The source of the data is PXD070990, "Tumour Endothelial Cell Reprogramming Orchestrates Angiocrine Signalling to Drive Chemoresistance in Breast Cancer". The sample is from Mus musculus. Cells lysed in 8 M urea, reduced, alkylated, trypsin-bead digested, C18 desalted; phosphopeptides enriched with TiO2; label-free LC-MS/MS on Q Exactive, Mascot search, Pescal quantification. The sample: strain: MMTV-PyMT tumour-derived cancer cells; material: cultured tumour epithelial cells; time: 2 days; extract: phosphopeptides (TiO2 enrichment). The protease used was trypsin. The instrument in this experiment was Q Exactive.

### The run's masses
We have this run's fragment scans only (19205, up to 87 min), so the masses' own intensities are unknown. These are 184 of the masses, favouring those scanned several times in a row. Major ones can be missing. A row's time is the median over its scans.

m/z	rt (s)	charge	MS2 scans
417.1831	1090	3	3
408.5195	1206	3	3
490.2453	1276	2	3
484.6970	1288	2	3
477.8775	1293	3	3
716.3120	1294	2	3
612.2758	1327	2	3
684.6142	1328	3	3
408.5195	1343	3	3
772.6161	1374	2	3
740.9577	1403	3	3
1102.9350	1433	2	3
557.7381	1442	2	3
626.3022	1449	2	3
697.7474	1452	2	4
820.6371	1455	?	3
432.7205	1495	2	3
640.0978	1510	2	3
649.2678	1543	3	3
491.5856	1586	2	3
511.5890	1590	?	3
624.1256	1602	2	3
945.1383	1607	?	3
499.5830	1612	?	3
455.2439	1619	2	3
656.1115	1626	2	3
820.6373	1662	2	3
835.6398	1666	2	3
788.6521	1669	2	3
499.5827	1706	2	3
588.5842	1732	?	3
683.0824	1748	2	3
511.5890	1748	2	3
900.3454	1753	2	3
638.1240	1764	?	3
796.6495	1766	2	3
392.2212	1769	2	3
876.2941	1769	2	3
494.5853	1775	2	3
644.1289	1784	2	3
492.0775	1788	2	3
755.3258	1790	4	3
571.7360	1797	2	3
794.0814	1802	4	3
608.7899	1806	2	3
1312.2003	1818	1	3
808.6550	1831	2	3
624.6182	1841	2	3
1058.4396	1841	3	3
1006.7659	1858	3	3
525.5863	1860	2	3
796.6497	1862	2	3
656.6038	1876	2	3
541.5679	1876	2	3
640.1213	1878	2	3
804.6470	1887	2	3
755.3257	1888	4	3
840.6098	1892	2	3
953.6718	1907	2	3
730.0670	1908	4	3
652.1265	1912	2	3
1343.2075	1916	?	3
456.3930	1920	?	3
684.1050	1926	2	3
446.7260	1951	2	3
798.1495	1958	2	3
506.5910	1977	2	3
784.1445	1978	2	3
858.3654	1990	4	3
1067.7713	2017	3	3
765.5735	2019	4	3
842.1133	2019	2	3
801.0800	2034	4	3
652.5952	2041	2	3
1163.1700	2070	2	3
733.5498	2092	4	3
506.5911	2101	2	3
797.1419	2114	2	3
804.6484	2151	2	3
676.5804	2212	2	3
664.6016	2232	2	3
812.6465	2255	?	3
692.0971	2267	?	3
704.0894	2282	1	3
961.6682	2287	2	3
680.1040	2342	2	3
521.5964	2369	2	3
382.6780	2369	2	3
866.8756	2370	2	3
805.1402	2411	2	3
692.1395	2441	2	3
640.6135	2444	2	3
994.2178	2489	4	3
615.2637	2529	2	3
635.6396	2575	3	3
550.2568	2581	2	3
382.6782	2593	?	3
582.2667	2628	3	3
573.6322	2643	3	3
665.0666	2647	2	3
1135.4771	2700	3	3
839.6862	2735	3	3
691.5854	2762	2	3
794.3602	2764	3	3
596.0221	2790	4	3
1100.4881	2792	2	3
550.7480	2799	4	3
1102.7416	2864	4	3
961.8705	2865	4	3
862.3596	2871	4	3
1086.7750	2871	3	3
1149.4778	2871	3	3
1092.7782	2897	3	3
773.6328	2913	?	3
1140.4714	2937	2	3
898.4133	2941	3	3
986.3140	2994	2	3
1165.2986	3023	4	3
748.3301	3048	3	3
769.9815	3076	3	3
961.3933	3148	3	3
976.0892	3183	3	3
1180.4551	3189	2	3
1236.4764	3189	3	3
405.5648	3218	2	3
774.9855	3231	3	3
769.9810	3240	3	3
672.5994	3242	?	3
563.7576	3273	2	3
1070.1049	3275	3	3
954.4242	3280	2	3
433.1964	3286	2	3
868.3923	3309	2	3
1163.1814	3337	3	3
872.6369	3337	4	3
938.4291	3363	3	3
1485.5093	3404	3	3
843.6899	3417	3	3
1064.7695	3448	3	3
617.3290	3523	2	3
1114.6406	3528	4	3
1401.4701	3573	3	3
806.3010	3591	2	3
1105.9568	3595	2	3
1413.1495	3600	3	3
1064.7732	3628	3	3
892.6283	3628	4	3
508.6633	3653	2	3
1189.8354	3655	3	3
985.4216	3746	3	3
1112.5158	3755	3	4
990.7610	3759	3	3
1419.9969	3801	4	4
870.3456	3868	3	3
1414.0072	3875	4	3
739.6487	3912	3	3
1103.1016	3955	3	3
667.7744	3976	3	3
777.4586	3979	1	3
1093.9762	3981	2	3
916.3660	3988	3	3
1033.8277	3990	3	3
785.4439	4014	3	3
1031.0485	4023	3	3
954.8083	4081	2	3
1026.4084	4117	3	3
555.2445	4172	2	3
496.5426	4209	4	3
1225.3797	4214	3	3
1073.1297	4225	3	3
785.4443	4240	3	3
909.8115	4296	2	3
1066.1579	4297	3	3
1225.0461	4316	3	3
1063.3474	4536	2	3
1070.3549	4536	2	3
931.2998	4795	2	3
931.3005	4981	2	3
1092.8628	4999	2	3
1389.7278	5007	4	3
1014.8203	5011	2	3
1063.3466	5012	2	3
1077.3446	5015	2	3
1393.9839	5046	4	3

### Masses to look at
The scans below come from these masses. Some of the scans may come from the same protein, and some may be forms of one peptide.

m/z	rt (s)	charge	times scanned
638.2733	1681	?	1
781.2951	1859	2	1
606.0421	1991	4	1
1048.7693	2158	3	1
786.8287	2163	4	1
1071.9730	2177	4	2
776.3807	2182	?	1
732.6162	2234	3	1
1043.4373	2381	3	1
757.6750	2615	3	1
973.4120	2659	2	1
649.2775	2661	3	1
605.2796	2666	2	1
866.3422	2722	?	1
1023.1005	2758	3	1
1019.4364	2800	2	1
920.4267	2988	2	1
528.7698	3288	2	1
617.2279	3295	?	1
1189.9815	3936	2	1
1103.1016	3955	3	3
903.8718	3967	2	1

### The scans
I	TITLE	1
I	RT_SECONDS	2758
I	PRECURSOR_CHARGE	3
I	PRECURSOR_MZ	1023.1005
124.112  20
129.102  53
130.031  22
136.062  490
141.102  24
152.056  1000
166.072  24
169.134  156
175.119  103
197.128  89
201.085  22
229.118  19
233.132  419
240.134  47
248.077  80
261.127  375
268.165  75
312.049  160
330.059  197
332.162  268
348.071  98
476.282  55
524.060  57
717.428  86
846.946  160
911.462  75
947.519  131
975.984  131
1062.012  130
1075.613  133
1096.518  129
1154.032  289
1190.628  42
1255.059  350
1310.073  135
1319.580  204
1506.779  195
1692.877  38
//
Likeliest peptide: M[Oxidation]LAESDDS[Phospho]GDEESVSQTDKTELQSTLR (confidence 0.98)
Protein: Oxysterol-binding protein 1 (Osbp, Q3B7Z2)
Matched peaks: 175.119 y1 | 197.128 b2-CH4SO | 201.085 AE internal | 233.132 a2 | 261.127 b2 | 268.165 b3-CH4SO | 332.162 b3 | 476.282 y4 | 717.428 y6 | 846.946 y15++ | 911.462 y16++ | 947.519 y8 | 975.984 y17++ | 1062.012 y19++ | 1075.613 y9 | 1096.518 y20-H3PO4++ | 1154.032 y21-H3PO4++ | 1190.628 y10 | 1255.059 y23-H3PO4++ | 1319.580 y24-H3PO4++ | 1506.779 y13 | 1692.877 y15

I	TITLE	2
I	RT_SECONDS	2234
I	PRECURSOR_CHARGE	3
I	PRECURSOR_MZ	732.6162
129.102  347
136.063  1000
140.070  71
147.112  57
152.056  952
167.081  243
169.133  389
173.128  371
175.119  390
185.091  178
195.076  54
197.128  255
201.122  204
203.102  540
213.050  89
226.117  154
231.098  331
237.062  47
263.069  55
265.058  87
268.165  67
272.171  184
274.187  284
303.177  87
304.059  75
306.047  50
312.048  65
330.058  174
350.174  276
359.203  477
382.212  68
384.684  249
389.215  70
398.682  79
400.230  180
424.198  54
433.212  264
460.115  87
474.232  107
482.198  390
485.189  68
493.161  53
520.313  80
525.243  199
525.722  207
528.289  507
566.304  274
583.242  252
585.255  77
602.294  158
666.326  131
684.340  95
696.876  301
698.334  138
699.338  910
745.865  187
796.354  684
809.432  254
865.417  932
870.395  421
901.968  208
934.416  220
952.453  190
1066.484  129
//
Likeliest peptide: TEM[Oxidation]DKS[Phospho]PFNSPS[Phospho]PQDSPR (confidence 0.98)
Protein: Nuclear factor 1 C-type (Nfic, P70255)
Matched peaks: 175.119 y1 | 203.102 a2 | 231.098 b2 | 272.171 y2 | 350.174 y6++ | 359.203 y3 | 384.684 y7-H3PO4++ | 433.212 y8-H3PO4++ | 474.232 y4 | 482.198 y8++ | 493.161 b4 | 525.722 y9++ | 585.255 y5-NH3 | 602.294 y5 | 699.338 y6 | 865.417 y8-H3PO4 | 952.453 y9-H3PO4 | 1066.484 y10-H3PO4

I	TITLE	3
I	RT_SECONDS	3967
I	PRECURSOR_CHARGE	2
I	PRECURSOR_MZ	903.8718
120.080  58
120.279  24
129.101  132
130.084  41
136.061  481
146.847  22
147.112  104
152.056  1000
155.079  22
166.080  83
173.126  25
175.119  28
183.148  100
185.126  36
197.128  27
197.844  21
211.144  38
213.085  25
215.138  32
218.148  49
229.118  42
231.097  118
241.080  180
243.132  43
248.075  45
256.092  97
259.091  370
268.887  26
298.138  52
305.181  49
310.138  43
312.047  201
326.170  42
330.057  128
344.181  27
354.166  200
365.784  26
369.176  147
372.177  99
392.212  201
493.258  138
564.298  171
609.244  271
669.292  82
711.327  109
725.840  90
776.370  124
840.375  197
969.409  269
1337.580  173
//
Likeliest peptide: EELAS[Phospho]DLEEM[Oxidation]ATSSAK (confidence 0.99)
Protein: Nucleolar protein 56 (Nop56, Q9D6Z1)
Matched peaks: 129.101 y1-H2O | 130.084 y1-NH3 | 147.112 y1 | 185.126 LA internal | 215.138 EL-CO internal | 218.148 y2 | 229.118 DL internal | 231.097 a2 | 241.080 b2-H2O | 243.132 EL internal | 259.091 b2 | 305.181 y3 | 344.181 a3 | 354.166 b3-H2O | 372.177 b3 | 392.212 y4 | 493.258 y5 | 564.298 y6 | 669.292 y13-H3PO4++ | 711.327 y7 | 725.840 y14-H3PO4++ | 776.370 y8-CH4SO | 840.375 y8 | 969.409 y9 | 1337.580 y13-H3PO4

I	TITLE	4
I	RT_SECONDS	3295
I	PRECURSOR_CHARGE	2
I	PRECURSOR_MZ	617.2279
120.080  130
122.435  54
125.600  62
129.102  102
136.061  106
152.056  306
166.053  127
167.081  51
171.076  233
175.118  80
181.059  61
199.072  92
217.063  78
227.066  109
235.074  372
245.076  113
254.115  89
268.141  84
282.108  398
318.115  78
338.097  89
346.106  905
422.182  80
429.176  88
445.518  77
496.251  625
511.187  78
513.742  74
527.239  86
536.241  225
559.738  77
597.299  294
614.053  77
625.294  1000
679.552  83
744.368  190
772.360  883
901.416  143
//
Likeliest peptide: [Gln->pyro-Glu]-QRIDEFES[Phospho]M[Oxidation] (confidence 0.99)
Protein: Moesin (Msn, P26041) (or a close relative)
Matched peaks: 120.080 F immonium | 166.053 y1 | 227.066 DE-H2O internal | 235.074 y2-H3PO4 | 245.076 DE internal | 268.141 b2 | 496.251 b4 | 511.187 y4-H3PO4 | 597.299 a5 | 625.294 b5 | 744.368 a6 | 772.360 b6 | 901.416 b7

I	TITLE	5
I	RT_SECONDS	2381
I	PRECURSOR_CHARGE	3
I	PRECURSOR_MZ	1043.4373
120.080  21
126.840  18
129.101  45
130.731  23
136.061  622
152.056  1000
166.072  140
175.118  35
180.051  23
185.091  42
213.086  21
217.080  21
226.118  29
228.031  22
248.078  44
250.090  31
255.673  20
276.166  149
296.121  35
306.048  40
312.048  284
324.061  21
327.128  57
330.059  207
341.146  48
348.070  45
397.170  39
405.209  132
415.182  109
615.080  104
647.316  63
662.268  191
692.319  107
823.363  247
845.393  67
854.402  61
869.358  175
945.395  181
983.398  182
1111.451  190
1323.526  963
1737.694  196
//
Likeliest peptide: S[Phospho]QEM[Oxidation]VHLVNKEPSETPDQC[Carbamidomethyl]MTADETR (confidence 0.90)
Protein: CD44 antigen (Cd44, P15379)
Matched peaks: 175.118 y1 | 185.091 PS internal | 213.086 PD internal | 217.080 SE internal | 276.166 y2 | 327.128 b3-H3PO4 | 341.146 PDQ internal | 405.209 y3 | 415.182 PSET internal | 647.316 b11-H3PO4++ | 662.268 y11++ | 692.319 y6 | 823.363 y7 | 854.402 b15-H3PO4++ | 869.358 y15++ | 983.398 y8 | 1111.451 y9 | 1323.526 y11 | 1737.694 y15

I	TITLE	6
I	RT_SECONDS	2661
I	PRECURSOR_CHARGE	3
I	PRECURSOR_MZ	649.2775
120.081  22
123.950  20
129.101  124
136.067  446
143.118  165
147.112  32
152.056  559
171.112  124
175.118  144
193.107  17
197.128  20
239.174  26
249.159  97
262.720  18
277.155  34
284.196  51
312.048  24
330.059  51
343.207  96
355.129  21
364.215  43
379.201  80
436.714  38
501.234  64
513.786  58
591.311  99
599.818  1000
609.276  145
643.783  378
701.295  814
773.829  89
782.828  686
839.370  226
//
Likeliest peptide: GLLYDS[Phospho]SEEDEERPAR (confidence 0.90) or GLLYDSS[Phospho]EEDEERPAR (confidence 0.05)
Protein: DNA replication licensing factor MCM2 (Mcm2, P97310)
Matched peaks (best match): 143.118 a2 | 171.112 b2 | 175.118 y1 | 249.159 LY-CO internal | 277.155 LY internal | 284.196 b3 | 343.207 y3 | 379.201 y6++ | 436.714 y7++ | 501.234 y8++ | 609.276 y10++ | 643.783 y11-H3PO4++ | 701.295 y12-H3PO4++ | 782.828 y13-H3PO4++ | 839.370 y14-H3PO4++

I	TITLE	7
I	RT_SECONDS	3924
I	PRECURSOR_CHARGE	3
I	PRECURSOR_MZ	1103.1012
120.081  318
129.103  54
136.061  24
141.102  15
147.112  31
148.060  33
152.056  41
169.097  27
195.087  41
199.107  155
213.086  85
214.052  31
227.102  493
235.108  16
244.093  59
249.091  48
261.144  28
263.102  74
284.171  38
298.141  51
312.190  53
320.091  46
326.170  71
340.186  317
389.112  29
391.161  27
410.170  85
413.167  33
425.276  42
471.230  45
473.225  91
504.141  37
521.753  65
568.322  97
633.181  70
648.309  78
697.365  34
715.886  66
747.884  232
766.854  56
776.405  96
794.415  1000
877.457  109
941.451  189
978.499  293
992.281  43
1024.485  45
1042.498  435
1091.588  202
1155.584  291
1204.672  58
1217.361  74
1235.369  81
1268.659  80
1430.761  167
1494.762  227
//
Likeliest peptide: GDM[Oxidation]S[Phospho]DEDDENEFFDAPEIITM[Oxidation]PENLGHK (confidence 0.99)
Protein: Oxysterol-binding protein 1 (Osbp, Q3B7Z2)
Matched peaks: 120.081 F immonium | 129.103 y1-H2O | 141.102 AP-CO internal | 147.112 y1 | 169.097 AP internal | 195.087 GH internal | 199.107 PE-CO internal | 227.102 PE internal | 235.108 FD-CO internal | 244.093 EN internal | 249.091 TM[Oxidation] internal | 263.102 FD internal | 284.171 y2 | 298.141 APE internal | 320.091 b3 | 340.186 PEI internal | 389.112 b4-H3PO4 | 391.161 NEF internal | 410.170 FFD internal | 413.167 DAPE internal | 471.230 y8++ | 504.141 b5-H3PO4 | 521.753 y9++ | 568.322 y5 | 633.181 b6-H3PO4 | 648.309 PENLGH internal | 697.365 y6 | 715.886 y13-CH4SO++ | 747.884 y13++ | 776.405 y7-H2O | 794.415 y7 | 877.457 y8-CH4SO | 941.451 y8 | 978.499 y9-CH4SO | 992.281 b9-H3PO4 | 1024.485 y9-H2O | 1042.498 y9 | 1091.588 y10-CH4SO | 1155.584 y10 | 1204.672 y11-CH4SO | 1235.369 b11-H3PO4 | 1268.659 y11 | 1430.761 y13-CH4SO | 1494.762 y13

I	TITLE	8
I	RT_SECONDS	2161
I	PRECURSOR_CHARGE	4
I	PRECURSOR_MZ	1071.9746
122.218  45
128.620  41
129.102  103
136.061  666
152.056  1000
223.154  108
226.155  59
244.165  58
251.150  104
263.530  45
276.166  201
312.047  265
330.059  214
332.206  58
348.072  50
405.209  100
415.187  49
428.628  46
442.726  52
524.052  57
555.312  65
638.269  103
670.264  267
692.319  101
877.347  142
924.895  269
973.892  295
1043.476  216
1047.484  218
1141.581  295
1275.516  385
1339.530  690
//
Likeliest peptide: KPSELNGEASKS[Phospho]QEM[Oxidation]VHLVNKEPSETPDQC[Carbamidomethyl]M[Oxidation]TADETR (confidence 0.30) or KPSELNGEAS[Phospho]KSQEM[Oxidation]VHLVNKEPSETPDQC[Carbamidomethyl]M[Oxidation]TADETR (confidence 0.20)
Protein: CD44 antigen (Cd44, P15379), if the peptide is right
Matched peaks (best match): 226.155 b2 | 276.166 y2 | 405.209 y3 | 555.312 b5 | 638.269 y11-CH4SO++ | 670.264 y11++ | 692.319 y6 | 877.347 y15++ | 1047.484 p-H3PO4++++ | 1141.581 b11 | 1275.516 y11-CH4SO | 1339.530 y11

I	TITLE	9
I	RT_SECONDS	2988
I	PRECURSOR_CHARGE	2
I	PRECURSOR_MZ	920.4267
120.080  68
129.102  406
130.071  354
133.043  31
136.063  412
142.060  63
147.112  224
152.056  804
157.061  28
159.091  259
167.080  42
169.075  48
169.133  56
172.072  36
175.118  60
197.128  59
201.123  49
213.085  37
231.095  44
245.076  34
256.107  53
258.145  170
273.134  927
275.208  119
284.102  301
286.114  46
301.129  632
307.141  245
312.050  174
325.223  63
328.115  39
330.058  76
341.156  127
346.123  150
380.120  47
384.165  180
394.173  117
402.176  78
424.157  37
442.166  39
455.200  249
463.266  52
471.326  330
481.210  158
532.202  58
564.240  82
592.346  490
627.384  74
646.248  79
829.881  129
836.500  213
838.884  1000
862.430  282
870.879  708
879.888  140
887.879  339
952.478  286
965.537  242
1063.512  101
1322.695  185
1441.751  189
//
Likeliest peptide: NWTEDIEGGISS[Phospho]PVKK (confidence 0.80) or NWTEDIEGGIS[Phospho]SPVKK (confidence 0.20)
Protein: Nuclear factor 1 C-type (Nfic, P70255)
Matched peaks (best match): 129.102 y1-H2O | 147.112 y1 | 159.091 W immonium | 258.145 GIS internal | 273.134 a2 | 275.208 y2 | 284.102 b2-NH3 | 301.129 b2 | 325.223 PVK internal | 328.115 TED-H2O internal | 346.123 TED internal | 384.165 b3-H2O | 402.176 b3 | 471.326 y4 | 532.202 WTED internal | 627.384 y6-H3PO4 | 646.248 b5 | 952.478 y9 | 1063.512 y10-H2O | 1441.751 y14-H3PO4

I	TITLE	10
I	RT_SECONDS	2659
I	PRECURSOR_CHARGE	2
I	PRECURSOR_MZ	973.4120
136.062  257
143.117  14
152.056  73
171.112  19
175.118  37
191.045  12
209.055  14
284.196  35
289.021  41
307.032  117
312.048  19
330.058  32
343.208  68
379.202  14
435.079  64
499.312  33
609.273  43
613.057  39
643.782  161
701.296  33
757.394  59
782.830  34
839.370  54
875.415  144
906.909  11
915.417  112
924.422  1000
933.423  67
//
The same neutral mass as scan 6, in a different charge state and at about the same time. The peaks in common include that scan's b2, b3, y1, y3 and y10++.
Likeliest peptide: GLLYDS[Phospho]SEEDEERPAR (confidence 0.90) or GLLYDSS[Phospho]EEDEERPAR (confidence 0.10)
Protein: DNA replication licensing factor MCM2 (Mcm2, P97310)
Matched peaks (best match): 143.117 a2 | 171.112 b2 | 175.118 y1 | 284.196 b3 | 343.208 y3 | 499.312 y4 | 609.273 y10++ | 643.782 y11-H3PO4++ | 701.296 y12-H3PO4++ | 757.394 y6 | 782.830 y13-H3PO4++ | 839.370 y14-H3PO4++ | 924.422 p-H3PO4++

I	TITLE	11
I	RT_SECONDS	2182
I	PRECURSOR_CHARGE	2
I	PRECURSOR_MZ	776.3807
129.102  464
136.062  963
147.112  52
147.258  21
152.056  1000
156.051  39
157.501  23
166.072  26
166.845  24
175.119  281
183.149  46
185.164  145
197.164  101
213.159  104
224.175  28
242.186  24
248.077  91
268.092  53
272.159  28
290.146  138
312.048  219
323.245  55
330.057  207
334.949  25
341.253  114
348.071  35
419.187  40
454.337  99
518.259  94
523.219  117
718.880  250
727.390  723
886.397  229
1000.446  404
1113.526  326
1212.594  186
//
Likeliest peptide: KLVINGGNGT[Phospho]VEDR (confidence 0.99)
Protein: CD44 antigen (Cd44, P15379)
Matched peaks: 175.119 y1 | 185.164 LV-CO internal | 213.159 LV internal | 224.175 b2-H2O | 242.186 b2 | 290.146 y2 | 323.245 b3-H2O | 341.253 b3 | 419.187 y3 | 454.337 b4 | 518.259 y4 | 727.390 p-H3PO4++ | 886.397 y9-H3PO4 | 1000.446 y10-H3PO4 | 1113.526 y11-H3PO4 | 1212.594 y12-H3PO4

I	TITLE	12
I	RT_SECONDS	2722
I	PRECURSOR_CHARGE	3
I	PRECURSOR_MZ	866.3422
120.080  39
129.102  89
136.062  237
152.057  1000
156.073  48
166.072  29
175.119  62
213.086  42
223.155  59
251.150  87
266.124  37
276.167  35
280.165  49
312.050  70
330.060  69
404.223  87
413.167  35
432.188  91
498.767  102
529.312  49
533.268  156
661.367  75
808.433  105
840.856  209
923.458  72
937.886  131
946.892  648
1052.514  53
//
Likeliest peptide: IY[Phospho]HLPDAES[Phospho]DEDEDFKEQTR (confidence 0.99)
Protein: Septin-2 (Septin2, P42208)
Matched peaks: 120.080 F immonium | 175.119 y1 | 213.086 PD internal | 223.155 HL-CO internal | 251.150 HL internal | 276.167 y2 | 404.223 y3 | 413.167 PDAE internal | 533.268 y4 | 661.367 y5 | 808.433 y6 | 840.856 y14-H3PO4++ | 923.458 y7 | 946.892 y16-H3PO4++ | 1052.514 y8

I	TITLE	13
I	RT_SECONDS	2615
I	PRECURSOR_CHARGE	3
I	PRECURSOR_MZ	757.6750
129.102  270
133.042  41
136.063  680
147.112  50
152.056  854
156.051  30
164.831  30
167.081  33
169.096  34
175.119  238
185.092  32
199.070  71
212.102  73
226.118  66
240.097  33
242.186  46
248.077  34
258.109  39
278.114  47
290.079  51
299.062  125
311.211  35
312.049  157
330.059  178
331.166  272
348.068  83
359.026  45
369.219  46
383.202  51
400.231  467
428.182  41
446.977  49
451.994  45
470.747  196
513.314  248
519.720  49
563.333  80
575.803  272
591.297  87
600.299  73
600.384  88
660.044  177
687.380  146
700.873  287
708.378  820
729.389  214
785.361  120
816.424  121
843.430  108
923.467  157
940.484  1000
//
Likeliest peptide: KLS[Phospho]VNYEQC[Carbamidomethyl]EPNSELPQR (confidence 0.98)
Protein: Interferon-induced, double-stranded RNA-activated protein kinase (Eif2ak2, Q03963)
Matched peaks: 133.042 C(cam) immonium | 175.119 y1 | 242.186 b2 | 311.211 b3-H3PO4 | 383.202 y3-NH3 | 400.231 y3 | 470.747 y8++ | 513.314 y4 | 687.380 b6-H3PO4 | 729.389 y6 | 785.361 b6 | 816.424 b7-H3PO4 | 843.430 y7 | 923.467 y8-NH3 | 940.484 y8

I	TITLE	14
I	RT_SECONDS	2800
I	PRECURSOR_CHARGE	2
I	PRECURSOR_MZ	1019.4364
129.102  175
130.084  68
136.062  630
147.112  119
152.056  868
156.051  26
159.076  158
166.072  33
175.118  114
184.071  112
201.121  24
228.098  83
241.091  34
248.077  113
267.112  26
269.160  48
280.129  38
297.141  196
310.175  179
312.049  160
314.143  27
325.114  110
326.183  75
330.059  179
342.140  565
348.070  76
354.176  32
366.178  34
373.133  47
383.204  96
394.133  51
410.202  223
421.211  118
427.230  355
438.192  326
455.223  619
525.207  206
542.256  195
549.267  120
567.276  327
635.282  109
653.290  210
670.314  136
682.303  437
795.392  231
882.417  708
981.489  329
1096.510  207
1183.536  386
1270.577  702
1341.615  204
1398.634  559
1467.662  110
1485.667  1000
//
Likeliest peptide: TGS[Phospho]NISGASSDVSLDEQYK (confidence 0.98)
Protein: Oxysterol-binding protein 1 (Osbp, Q3B7Z2)
Matched peaks: 129.102 y1-H2O | 130.084 y1-NH3 | 147.112 y1 | 159.076 b2 | 201.121 IS internal | 228.098 b3-H3PO4 | 310.175 y2 | 342.140 b4-H3PO4 | 373.133 DEQ internal | 421.211 y3-NH3 | 455.223 b5-H3PO4 | 542.256 b6-H3PO4 | 549.267 y4-H2O | 567.276 y4 | 670.314 b8-H3PO4 | 682.303 y5 | 795.392 y6 | 882.417 y7 | 981.489 y8 | 1096.510 y9 | 1183.536 y10 | 1270.577 y11 | 1341.615 y12 | 1398.634 y13 | 1467.662 y14-H2O | 1485.667 y14

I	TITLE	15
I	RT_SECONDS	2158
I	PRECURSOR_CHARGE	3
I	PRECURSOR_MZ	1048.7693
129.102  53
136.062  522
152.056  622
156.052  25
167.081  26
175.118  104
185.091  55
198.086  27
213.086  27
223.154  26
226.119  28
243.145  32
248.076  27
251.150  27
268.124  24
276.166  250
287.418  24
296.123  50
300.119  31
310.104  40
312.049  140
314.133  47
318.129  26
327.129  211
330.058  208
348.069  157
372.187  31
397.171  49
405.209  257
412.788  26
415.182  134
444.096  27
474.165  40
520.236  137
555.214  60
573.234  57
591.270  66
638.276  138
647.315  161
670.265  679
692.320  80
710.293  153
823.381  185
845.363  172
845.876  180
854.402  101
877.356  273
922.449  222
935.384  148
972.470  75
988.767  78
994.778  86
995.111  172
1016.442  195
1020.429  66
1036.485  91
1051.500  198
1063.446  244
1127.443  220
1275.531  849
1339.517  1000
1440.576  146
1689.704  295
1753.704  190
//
Against scan 5, this peptide measures about 16.00 Da heavier. The peaks in common include scan 5's y1, y2, y3 and y6. Moved by the same mass, divided by the ion's charge: scan 5's y9 to 1127.443, y11 to 1339.517, y11++ to 670.265, y15 to 1753.704, y15++ to 877.356.
Likeliest peptide: S[Phospho]QEM[Oxidation]VHLVNKEPSETPDQC[Carbamidomethyl]M[Oxidation]TADETR (confidence 0.99)
Protein: CD44 antigen (Cd44, P15379)
Matched peaks: 167.081 PS-H2O internal | 175.118 y1 | 185.091 PS internal | 198.086 b2-H3PO4 | 213.086 PD internal | 223.154 HL-CO internal | 243.145 NK internal | 251.150 HL internal | 276.166 y2 | 296.123 EPS-H2O internal | 300.119 SET-H2O internal | 314.133 EPS internal | 318.129 SET internal | 327.129 b3-H3PO4 | 372.187 NKE internal | 405.209 y3 | 415.182 PSET internal | 474.165 b4-H3PO4 | 520.236 y4 | 555.214 y9-H2O++ | 573.234 b5-H3PO4 | 591.270 y5 | 647.315 b11-H3PO4++ | 670.265 y11++ | 692.320 y6 | 710.293 b6-H3PO4 | 823.381 b7-H3PO4 | 854.402 b15-H3PO4++ | 877.356 y15++ | 922.449 b8-H3PO4 | 935.384 y8-CH4SO | 1020.429 b8 | 1036.485 b9-H3PO4 | 1063.446 y9-CH4SO | 1127.443 y9 | 1275.531 y11-CH4SO | 1339.517 y11 | 1440.576 y12 | 1689.704 y15-CH4SO | 1753.704 y15

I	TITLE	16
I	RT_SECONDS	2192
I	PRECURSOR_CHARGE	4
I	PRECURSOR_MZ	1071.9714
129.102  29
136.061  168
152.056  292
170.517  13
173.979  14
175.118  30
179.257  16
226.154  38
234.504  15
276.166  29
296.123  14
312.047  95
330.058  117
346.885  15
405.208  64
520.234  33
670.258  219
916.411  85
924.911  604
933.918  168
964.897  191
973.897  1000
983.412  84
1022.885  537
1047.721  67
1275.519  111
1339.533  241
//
Likeliest peptide: KPS[Phospho]ELNGEASKSQEM[Oxidation]VHLVNKEPSETPDQC[Carbamidomethyl]M[Oxidation]TADETR (confidence 0.15) or KPSELNGEASKSQEM[Oxidation]VHLVNKEPSET[Phospho]PDQC[Carbamidomethyl]M[Oxidation]TADETR (confidence 0.15) or KPSELNGEASKSQEM[Oxidation]VHLVNKEPS[Phospho]ETPDQC[Carbamidomethyl]M[Oxidation]TADETR (confidence 0.10) or KPSELNGEASKS[Phospho]QEM[Oxidation]VHLVNKEPSETPDQC[Carbamidomethyl]M[Oxidation]TADETR (confidence 0.10)
Protein: CD44 antigen (Cd44, P15379), if the peptide is right
Matched peaks (best match): 175.118 y1 | 226.154 b2 | 276.166 y2 | 405.208 y3 | 520.234 y4 | 670.258 y11++ | 1275.519 y11-CH4SO

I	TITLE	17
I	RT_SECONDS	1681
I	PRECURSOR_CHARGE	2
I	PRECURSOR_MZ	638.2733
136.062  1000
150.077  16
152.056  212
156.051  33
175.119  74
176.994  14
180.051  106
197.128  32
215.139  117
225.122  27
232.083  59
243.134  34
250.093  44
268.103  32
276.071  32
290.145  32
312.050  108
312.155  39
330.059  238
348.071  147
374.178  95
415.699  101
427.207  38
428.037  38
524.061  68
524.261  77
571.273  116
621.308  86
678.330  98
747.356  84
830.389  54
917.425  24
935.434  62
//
Likeliest peptide: ELSTS[Phospho]GPPHDR (confidence 0.95)
Protein: Interferon-induced, double-stranded RNA-activated protein kinase (Eif2ak2, Q03963)
Matched peaks: 175.119 y1 | 215.139 a2 | 225.122 b2-H2O | 243.134 b2 | 290.145 y2 | 312.155 b3-H2O | 374.178 y7-H3PO4++ | 427.207 y3 | 524.261 y4 | 621.308 y5 | 678.330 y6 | 747.356 y7-H3PO4 | 935.434 y9-H3PO4

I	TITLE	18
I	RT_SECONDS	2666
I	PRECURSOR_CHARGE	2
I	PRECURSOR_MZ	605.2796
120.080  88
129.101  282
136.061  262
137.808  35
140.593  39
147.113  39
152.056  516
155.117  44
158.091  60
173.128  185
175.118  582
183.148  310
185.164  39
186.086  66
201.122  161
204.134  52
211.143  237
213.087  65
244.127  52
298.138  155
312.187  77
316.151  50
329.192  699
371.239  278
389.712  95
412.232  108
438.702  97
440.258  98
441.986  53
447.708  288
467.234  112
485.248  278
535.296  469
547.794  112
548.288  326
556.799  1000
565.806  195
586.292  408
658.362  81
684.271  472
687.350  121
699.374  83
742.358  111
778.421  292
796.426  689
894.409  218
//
Likeliest peptide: ISDPLTSS[Phospho]PGR (confidence 0.90) or ISDPLTS[Phospho]SPGR (confidence 0.10)
Protein: DNA replication licensing factor MCM2 (Mcm2, P97310)
Matched peaks (best match): 158.091 y1-NH3 | 173.128 a2 | 175.118 y1 | 183.148 PL-CO internal | 201.122 b2 | 211.143 PL internal | 213.087 DP internal | 298.138 b3-H2O | 316.151 b3 | 329.192 y3 | 438.702 y8-H2O++ | 447.708 y8++ | 485.248 y5-H3PO4 | 586.292 y6-H3PO4 | 684.271 y6 | 699.374 y7-H3PO4 | 796.426 y8-H3PO4 | 894.409 y8

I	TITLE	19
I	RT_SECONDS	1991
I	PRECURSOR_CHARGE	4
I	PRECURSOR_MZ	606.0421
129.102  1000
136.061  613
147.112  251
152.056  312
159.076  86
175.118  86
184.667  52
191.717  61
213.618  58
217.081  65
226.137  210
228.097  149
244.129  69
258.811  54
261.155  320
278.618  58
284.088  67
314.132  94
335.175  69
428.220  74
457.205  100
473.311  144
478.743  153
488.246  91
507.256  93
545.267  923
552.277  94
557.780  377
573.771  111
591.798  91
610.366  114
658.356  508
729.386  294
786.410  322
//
Likeliest peptide: KPSELNGEASKS[Phospho]QEM[Oxidation]VHLVNK (confidence 0.55) or KPSELNGEAS[Phospho]KSQEM[Oxidation]VHLVNK (confidence 0.20) or KPS[Phospho]ELNGEASKSQEM[Oxidation]VHLVNK (confidence 0.10)
Protein: CD44 antigen (Cd44, P15379)
Matched peaks (best match): 129.102 y1-H2O | 147.112 y1 | 244.129 y2-NH3 | 261.155 y2 | 428.220 b8++ | 473.311 y4 | 507.256 b10++ | 591.798 y10-H3PO4++ | 610.366 y5

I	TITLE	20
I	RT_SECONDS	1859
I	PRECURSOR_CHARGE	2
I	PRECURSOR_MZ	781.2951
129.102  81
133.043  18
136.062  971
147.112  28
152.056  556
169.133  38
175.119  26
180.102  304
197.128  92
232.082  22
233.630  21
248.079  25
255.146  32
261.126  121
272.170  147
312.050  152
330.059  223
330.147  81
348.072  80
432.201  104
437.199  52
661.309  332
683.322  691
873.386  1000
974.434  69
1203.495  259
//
Likeliest peptide: IM[Oxidation]S[Phospho]C[Carbamidomethyl]TPDTQC[Carbamidomethyl]PR (confidence 0.98)
Protein: (E3-independent) E2 ubiquitin-conjugating enzyme UBE2O (Ube2o, Q6ZPJ3)
Matched peaks: 133.043 C(cam) immonium | 175.119 y1 | 197.128 b2-CH4SO | 255.146 y2-NH3 | 261.126 b2 | 272.170 y2 | 330.147 b3-H3PO4 | 432.201 y3 | 437.199 y7++ | 661.309 y5 | 873.386 y7 | 974.434 y8 | 1203.495 y10-H3PO4

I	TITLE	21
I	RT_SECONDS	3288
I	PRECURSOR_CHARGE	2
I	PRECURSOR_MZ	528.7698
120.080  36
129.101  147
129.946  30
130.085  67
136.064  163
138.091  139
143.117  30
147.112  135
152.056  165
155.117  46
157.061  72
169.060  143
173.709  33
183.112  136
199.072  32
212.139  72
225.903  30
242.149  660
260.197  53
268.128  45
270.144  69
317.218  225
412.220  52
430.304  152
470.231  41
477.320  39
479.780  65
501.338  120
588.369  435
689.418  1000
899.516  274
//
Likeliest peptide: SS[Phospho]ITSALGLK (confidence 0.70) or S[Phospho]SITSALGLK (confidence 0.30)
Protein: cDNA sequence BC034090 (BC034090, A0A087WP46)
Matched peaks (best match): 129.101 y1-H2O | 130.085 y1-NH3 | 147.112 y1 | 157.061 b2-H3PO4 | 242.149 ALG internal | 260.197 y2 | 270.144 b3-H3PO4 | 317.218 y3 | 430.304 y4 | 479.780 p-H3PO4++ | 501.338 y5 | 588.369 y6 | 689.418 y7

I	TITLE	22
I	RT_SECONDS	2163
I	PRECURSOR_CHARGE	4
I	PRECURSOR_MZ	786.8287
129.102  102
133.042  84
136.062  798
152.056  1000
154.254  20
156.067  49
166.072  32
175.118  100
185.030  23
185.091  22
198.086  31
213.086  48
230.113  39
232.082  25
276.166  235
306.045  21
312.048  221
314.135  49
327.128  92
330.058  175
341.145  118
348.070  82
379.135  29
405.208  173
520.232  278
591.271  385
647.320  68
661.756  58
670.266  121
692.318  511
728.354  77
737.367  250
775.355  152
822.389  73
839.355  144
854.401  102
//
The same neutral mass as scan 15, at another charge and at about the same time. Recurring here: that scan's y1, y2, y3, y4, y5, y6 and y11++.
Likeliest peptide: S[Phospho]QEM[Oxidation]VHLVNKEPSETPDQC[Carbamidomethyl]M[Oxidation]TADETR (confidence 0.85)
Protein: CD44 antigen (Cd44, P15379)
Matched peaks: 133.042 C(cam) immonium | 175.118 y1 | 198.086 b2-H3PO4 | 276.166 y2 | 314.135 EPS internal | 327.128 b3-H3PO4 | 341.145 PDQ internal | 405.208 y3 | 520.232 y4 | 591.271 y5 | 647.320 b11-H3PO4++ | 661.756 y11-NH3++ | 670.266 y11++ | 692.318 y6 | 775.355 y7-CH4SO | 839.355 y7 | 854.401 b15-H3PO4++

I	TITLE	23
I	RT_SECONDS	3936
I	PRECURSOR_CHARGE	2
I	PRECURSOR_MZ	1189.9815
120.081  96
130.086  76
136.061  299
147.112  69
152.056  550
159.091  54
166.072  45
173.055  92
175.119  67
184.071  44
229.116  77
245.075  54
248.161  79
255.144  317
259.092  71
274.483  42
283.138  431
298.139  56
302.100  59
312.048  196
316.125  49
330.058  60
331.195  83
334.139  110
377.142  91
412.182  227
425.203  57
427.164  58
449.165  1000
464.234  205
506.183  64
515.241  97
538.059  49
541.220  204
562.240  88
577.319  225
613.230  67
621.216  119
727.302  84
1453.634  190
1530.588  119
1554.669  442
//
Likeliest peptide: NS[Phospho]VEEWTTEDWTEDLSETK (confidence 0.99)
Protein: Ubiquitin-associated protein 2 (Ubap2, Q91VX2)
Matched peaks: 130.086 y1-NH3 | 147.112 y1 | 159.091 W immonium | 184.071 b2-H3PO4 | 248.161 y2 | 283.138 b3-H3PO4 | 412.182 b4-H3PO4 | 464.234 y4 | 541.220 b5-H3PO4 | 577.319 y5 | 727.302 b6-H3PO4 | 1453.634 y12 | 1554.669 y13

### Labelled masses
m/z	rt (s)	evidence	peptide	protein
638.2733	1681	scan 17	ELSTS[Phospho]GPPHDR	Eif2ak2
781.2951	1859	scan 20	IM[Oxidation]S[Phospho]C[Carbamidomethyl]TPDTQC[Carbamidomethyl]PR	Ube2o
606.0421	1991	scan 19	KPSELNGEASKS[Phospho]QEM[Oxidation]VHLVNK (site uncertain)	Cd44
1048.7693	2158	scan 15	S[Phospho]QEM[Oxidation]VHLVNKEPSETPDQC[Carbamidomethyl]M[Oxidation]TADETR	Cd44
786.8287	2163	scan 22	S[Phospho]QEM[Oxidation]VHLVNKEPSETPDQC[Carbamidomethyl]M[Oxidation]TADETR	Cd44
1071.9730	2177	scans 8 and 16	KPSELNGEASKS[Phospho]QEM[Oxidation]VHLVNKEPSETPDQC[Carbamidomethyl]M[Oxidation]TADETR (only a guess)	Cd44, if the peptide is right
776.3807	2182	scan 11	KLVINGGNGT[Phospho]VEDR	Cd44
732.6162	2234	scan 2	TEM[Oxidation]DKS[Phospho]PFNSPS[Phospho]PQDSPR	Nfic
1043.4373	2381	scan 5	S[Phospho]QEM[Oxidation]VHLVNKEPSETPDQC[Carbamidomethyl]MTADETR	Cd44
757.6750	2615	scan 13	KLS[Phospho]VNYEQC[Carbamidomethyl]EPNSELPQR	Eif2ak2
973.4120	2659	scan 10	GLLYDS[Phospho]SEEDEERPAR (site uncertain)	Mcm2
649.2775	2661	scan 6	GLLYDS[Phospho]SEEDEERPAR (site uncertain)	Mcm2
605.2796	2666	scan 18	ISDPLTSS[Phospho]PGR (site uncertain)	Mcm2
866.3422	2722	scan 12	IY[Phospho]HLPDAES[Phospho]DEDEDFKEQTR	Septin2
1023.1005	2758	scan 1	M[Oxidation]LAESDDS[Phospho]GDEESVSQTDKTELQSTLR	Osbp
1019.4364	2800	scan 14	TGS[Phospho]NISGASSDVSLDEQYK	Osbp
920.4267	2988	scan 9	NWTEDIEGGISS[Phospho]PVKK (site uncertain)	Nfic
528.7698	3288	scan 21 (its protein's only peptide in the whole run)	SS[Phospho]ITSALGLK (site uncertain)	cDNA sequence BC034090 (A0A087WP46) (rests on one peptide)
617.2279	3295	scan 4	[Gln->pyro-Glu]-QRIDEFES[Phospho]M[Oxidation]	Msn (or a close relative)
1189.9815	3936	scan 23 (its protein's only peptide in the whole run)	NS[Phospho]VEEWTTEDWTEDLSETK	Ubap2 (rests on one peptide)
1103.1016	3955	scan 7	GDM[Oxidation]S[Phospho]DEDDENEFFDAPEIITM[Oxidation]PENLGHK	Osbp
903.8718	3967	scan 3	EELAS[Phospho]DLEEM[Oxidation]ATSSAK	Nop56

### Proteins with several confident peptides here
- Scans 1, 7 and 14: 3 peptides of Oxysterol-binding protein 1 (Osbp, Q3B7Z2). These scans cover residues 184-210, 346-373 and 375-393 of its 805 residues.
- Scans 2 and 9: 2 peptides of Nuclear factor 1 C-type (Nfic, P70255). These scans cover residues 312-345 of its 439 residues.
- Scans 5, 11, 15, 19 and 22: 3 peptides of CD44 antigen (Cd44, P15379). These scans cover residues 717-767 of its 778 residues. Scans 8 and 16 may belong here too.
- Scans 6, 10 and 18: 2 peptides of DNA replication licensing factor MCM2 (Mcm2, P97310). These scans cover residues 20-30 and 134-149 of its 904 residues.
- Scans 13 and 17: 2 peptides of Interferon-induced, double-stranded RNA-activated protein kinase (Eif2ak2, Q03963). These scans cover residues 28-38 and 108-125 of its 515 residues.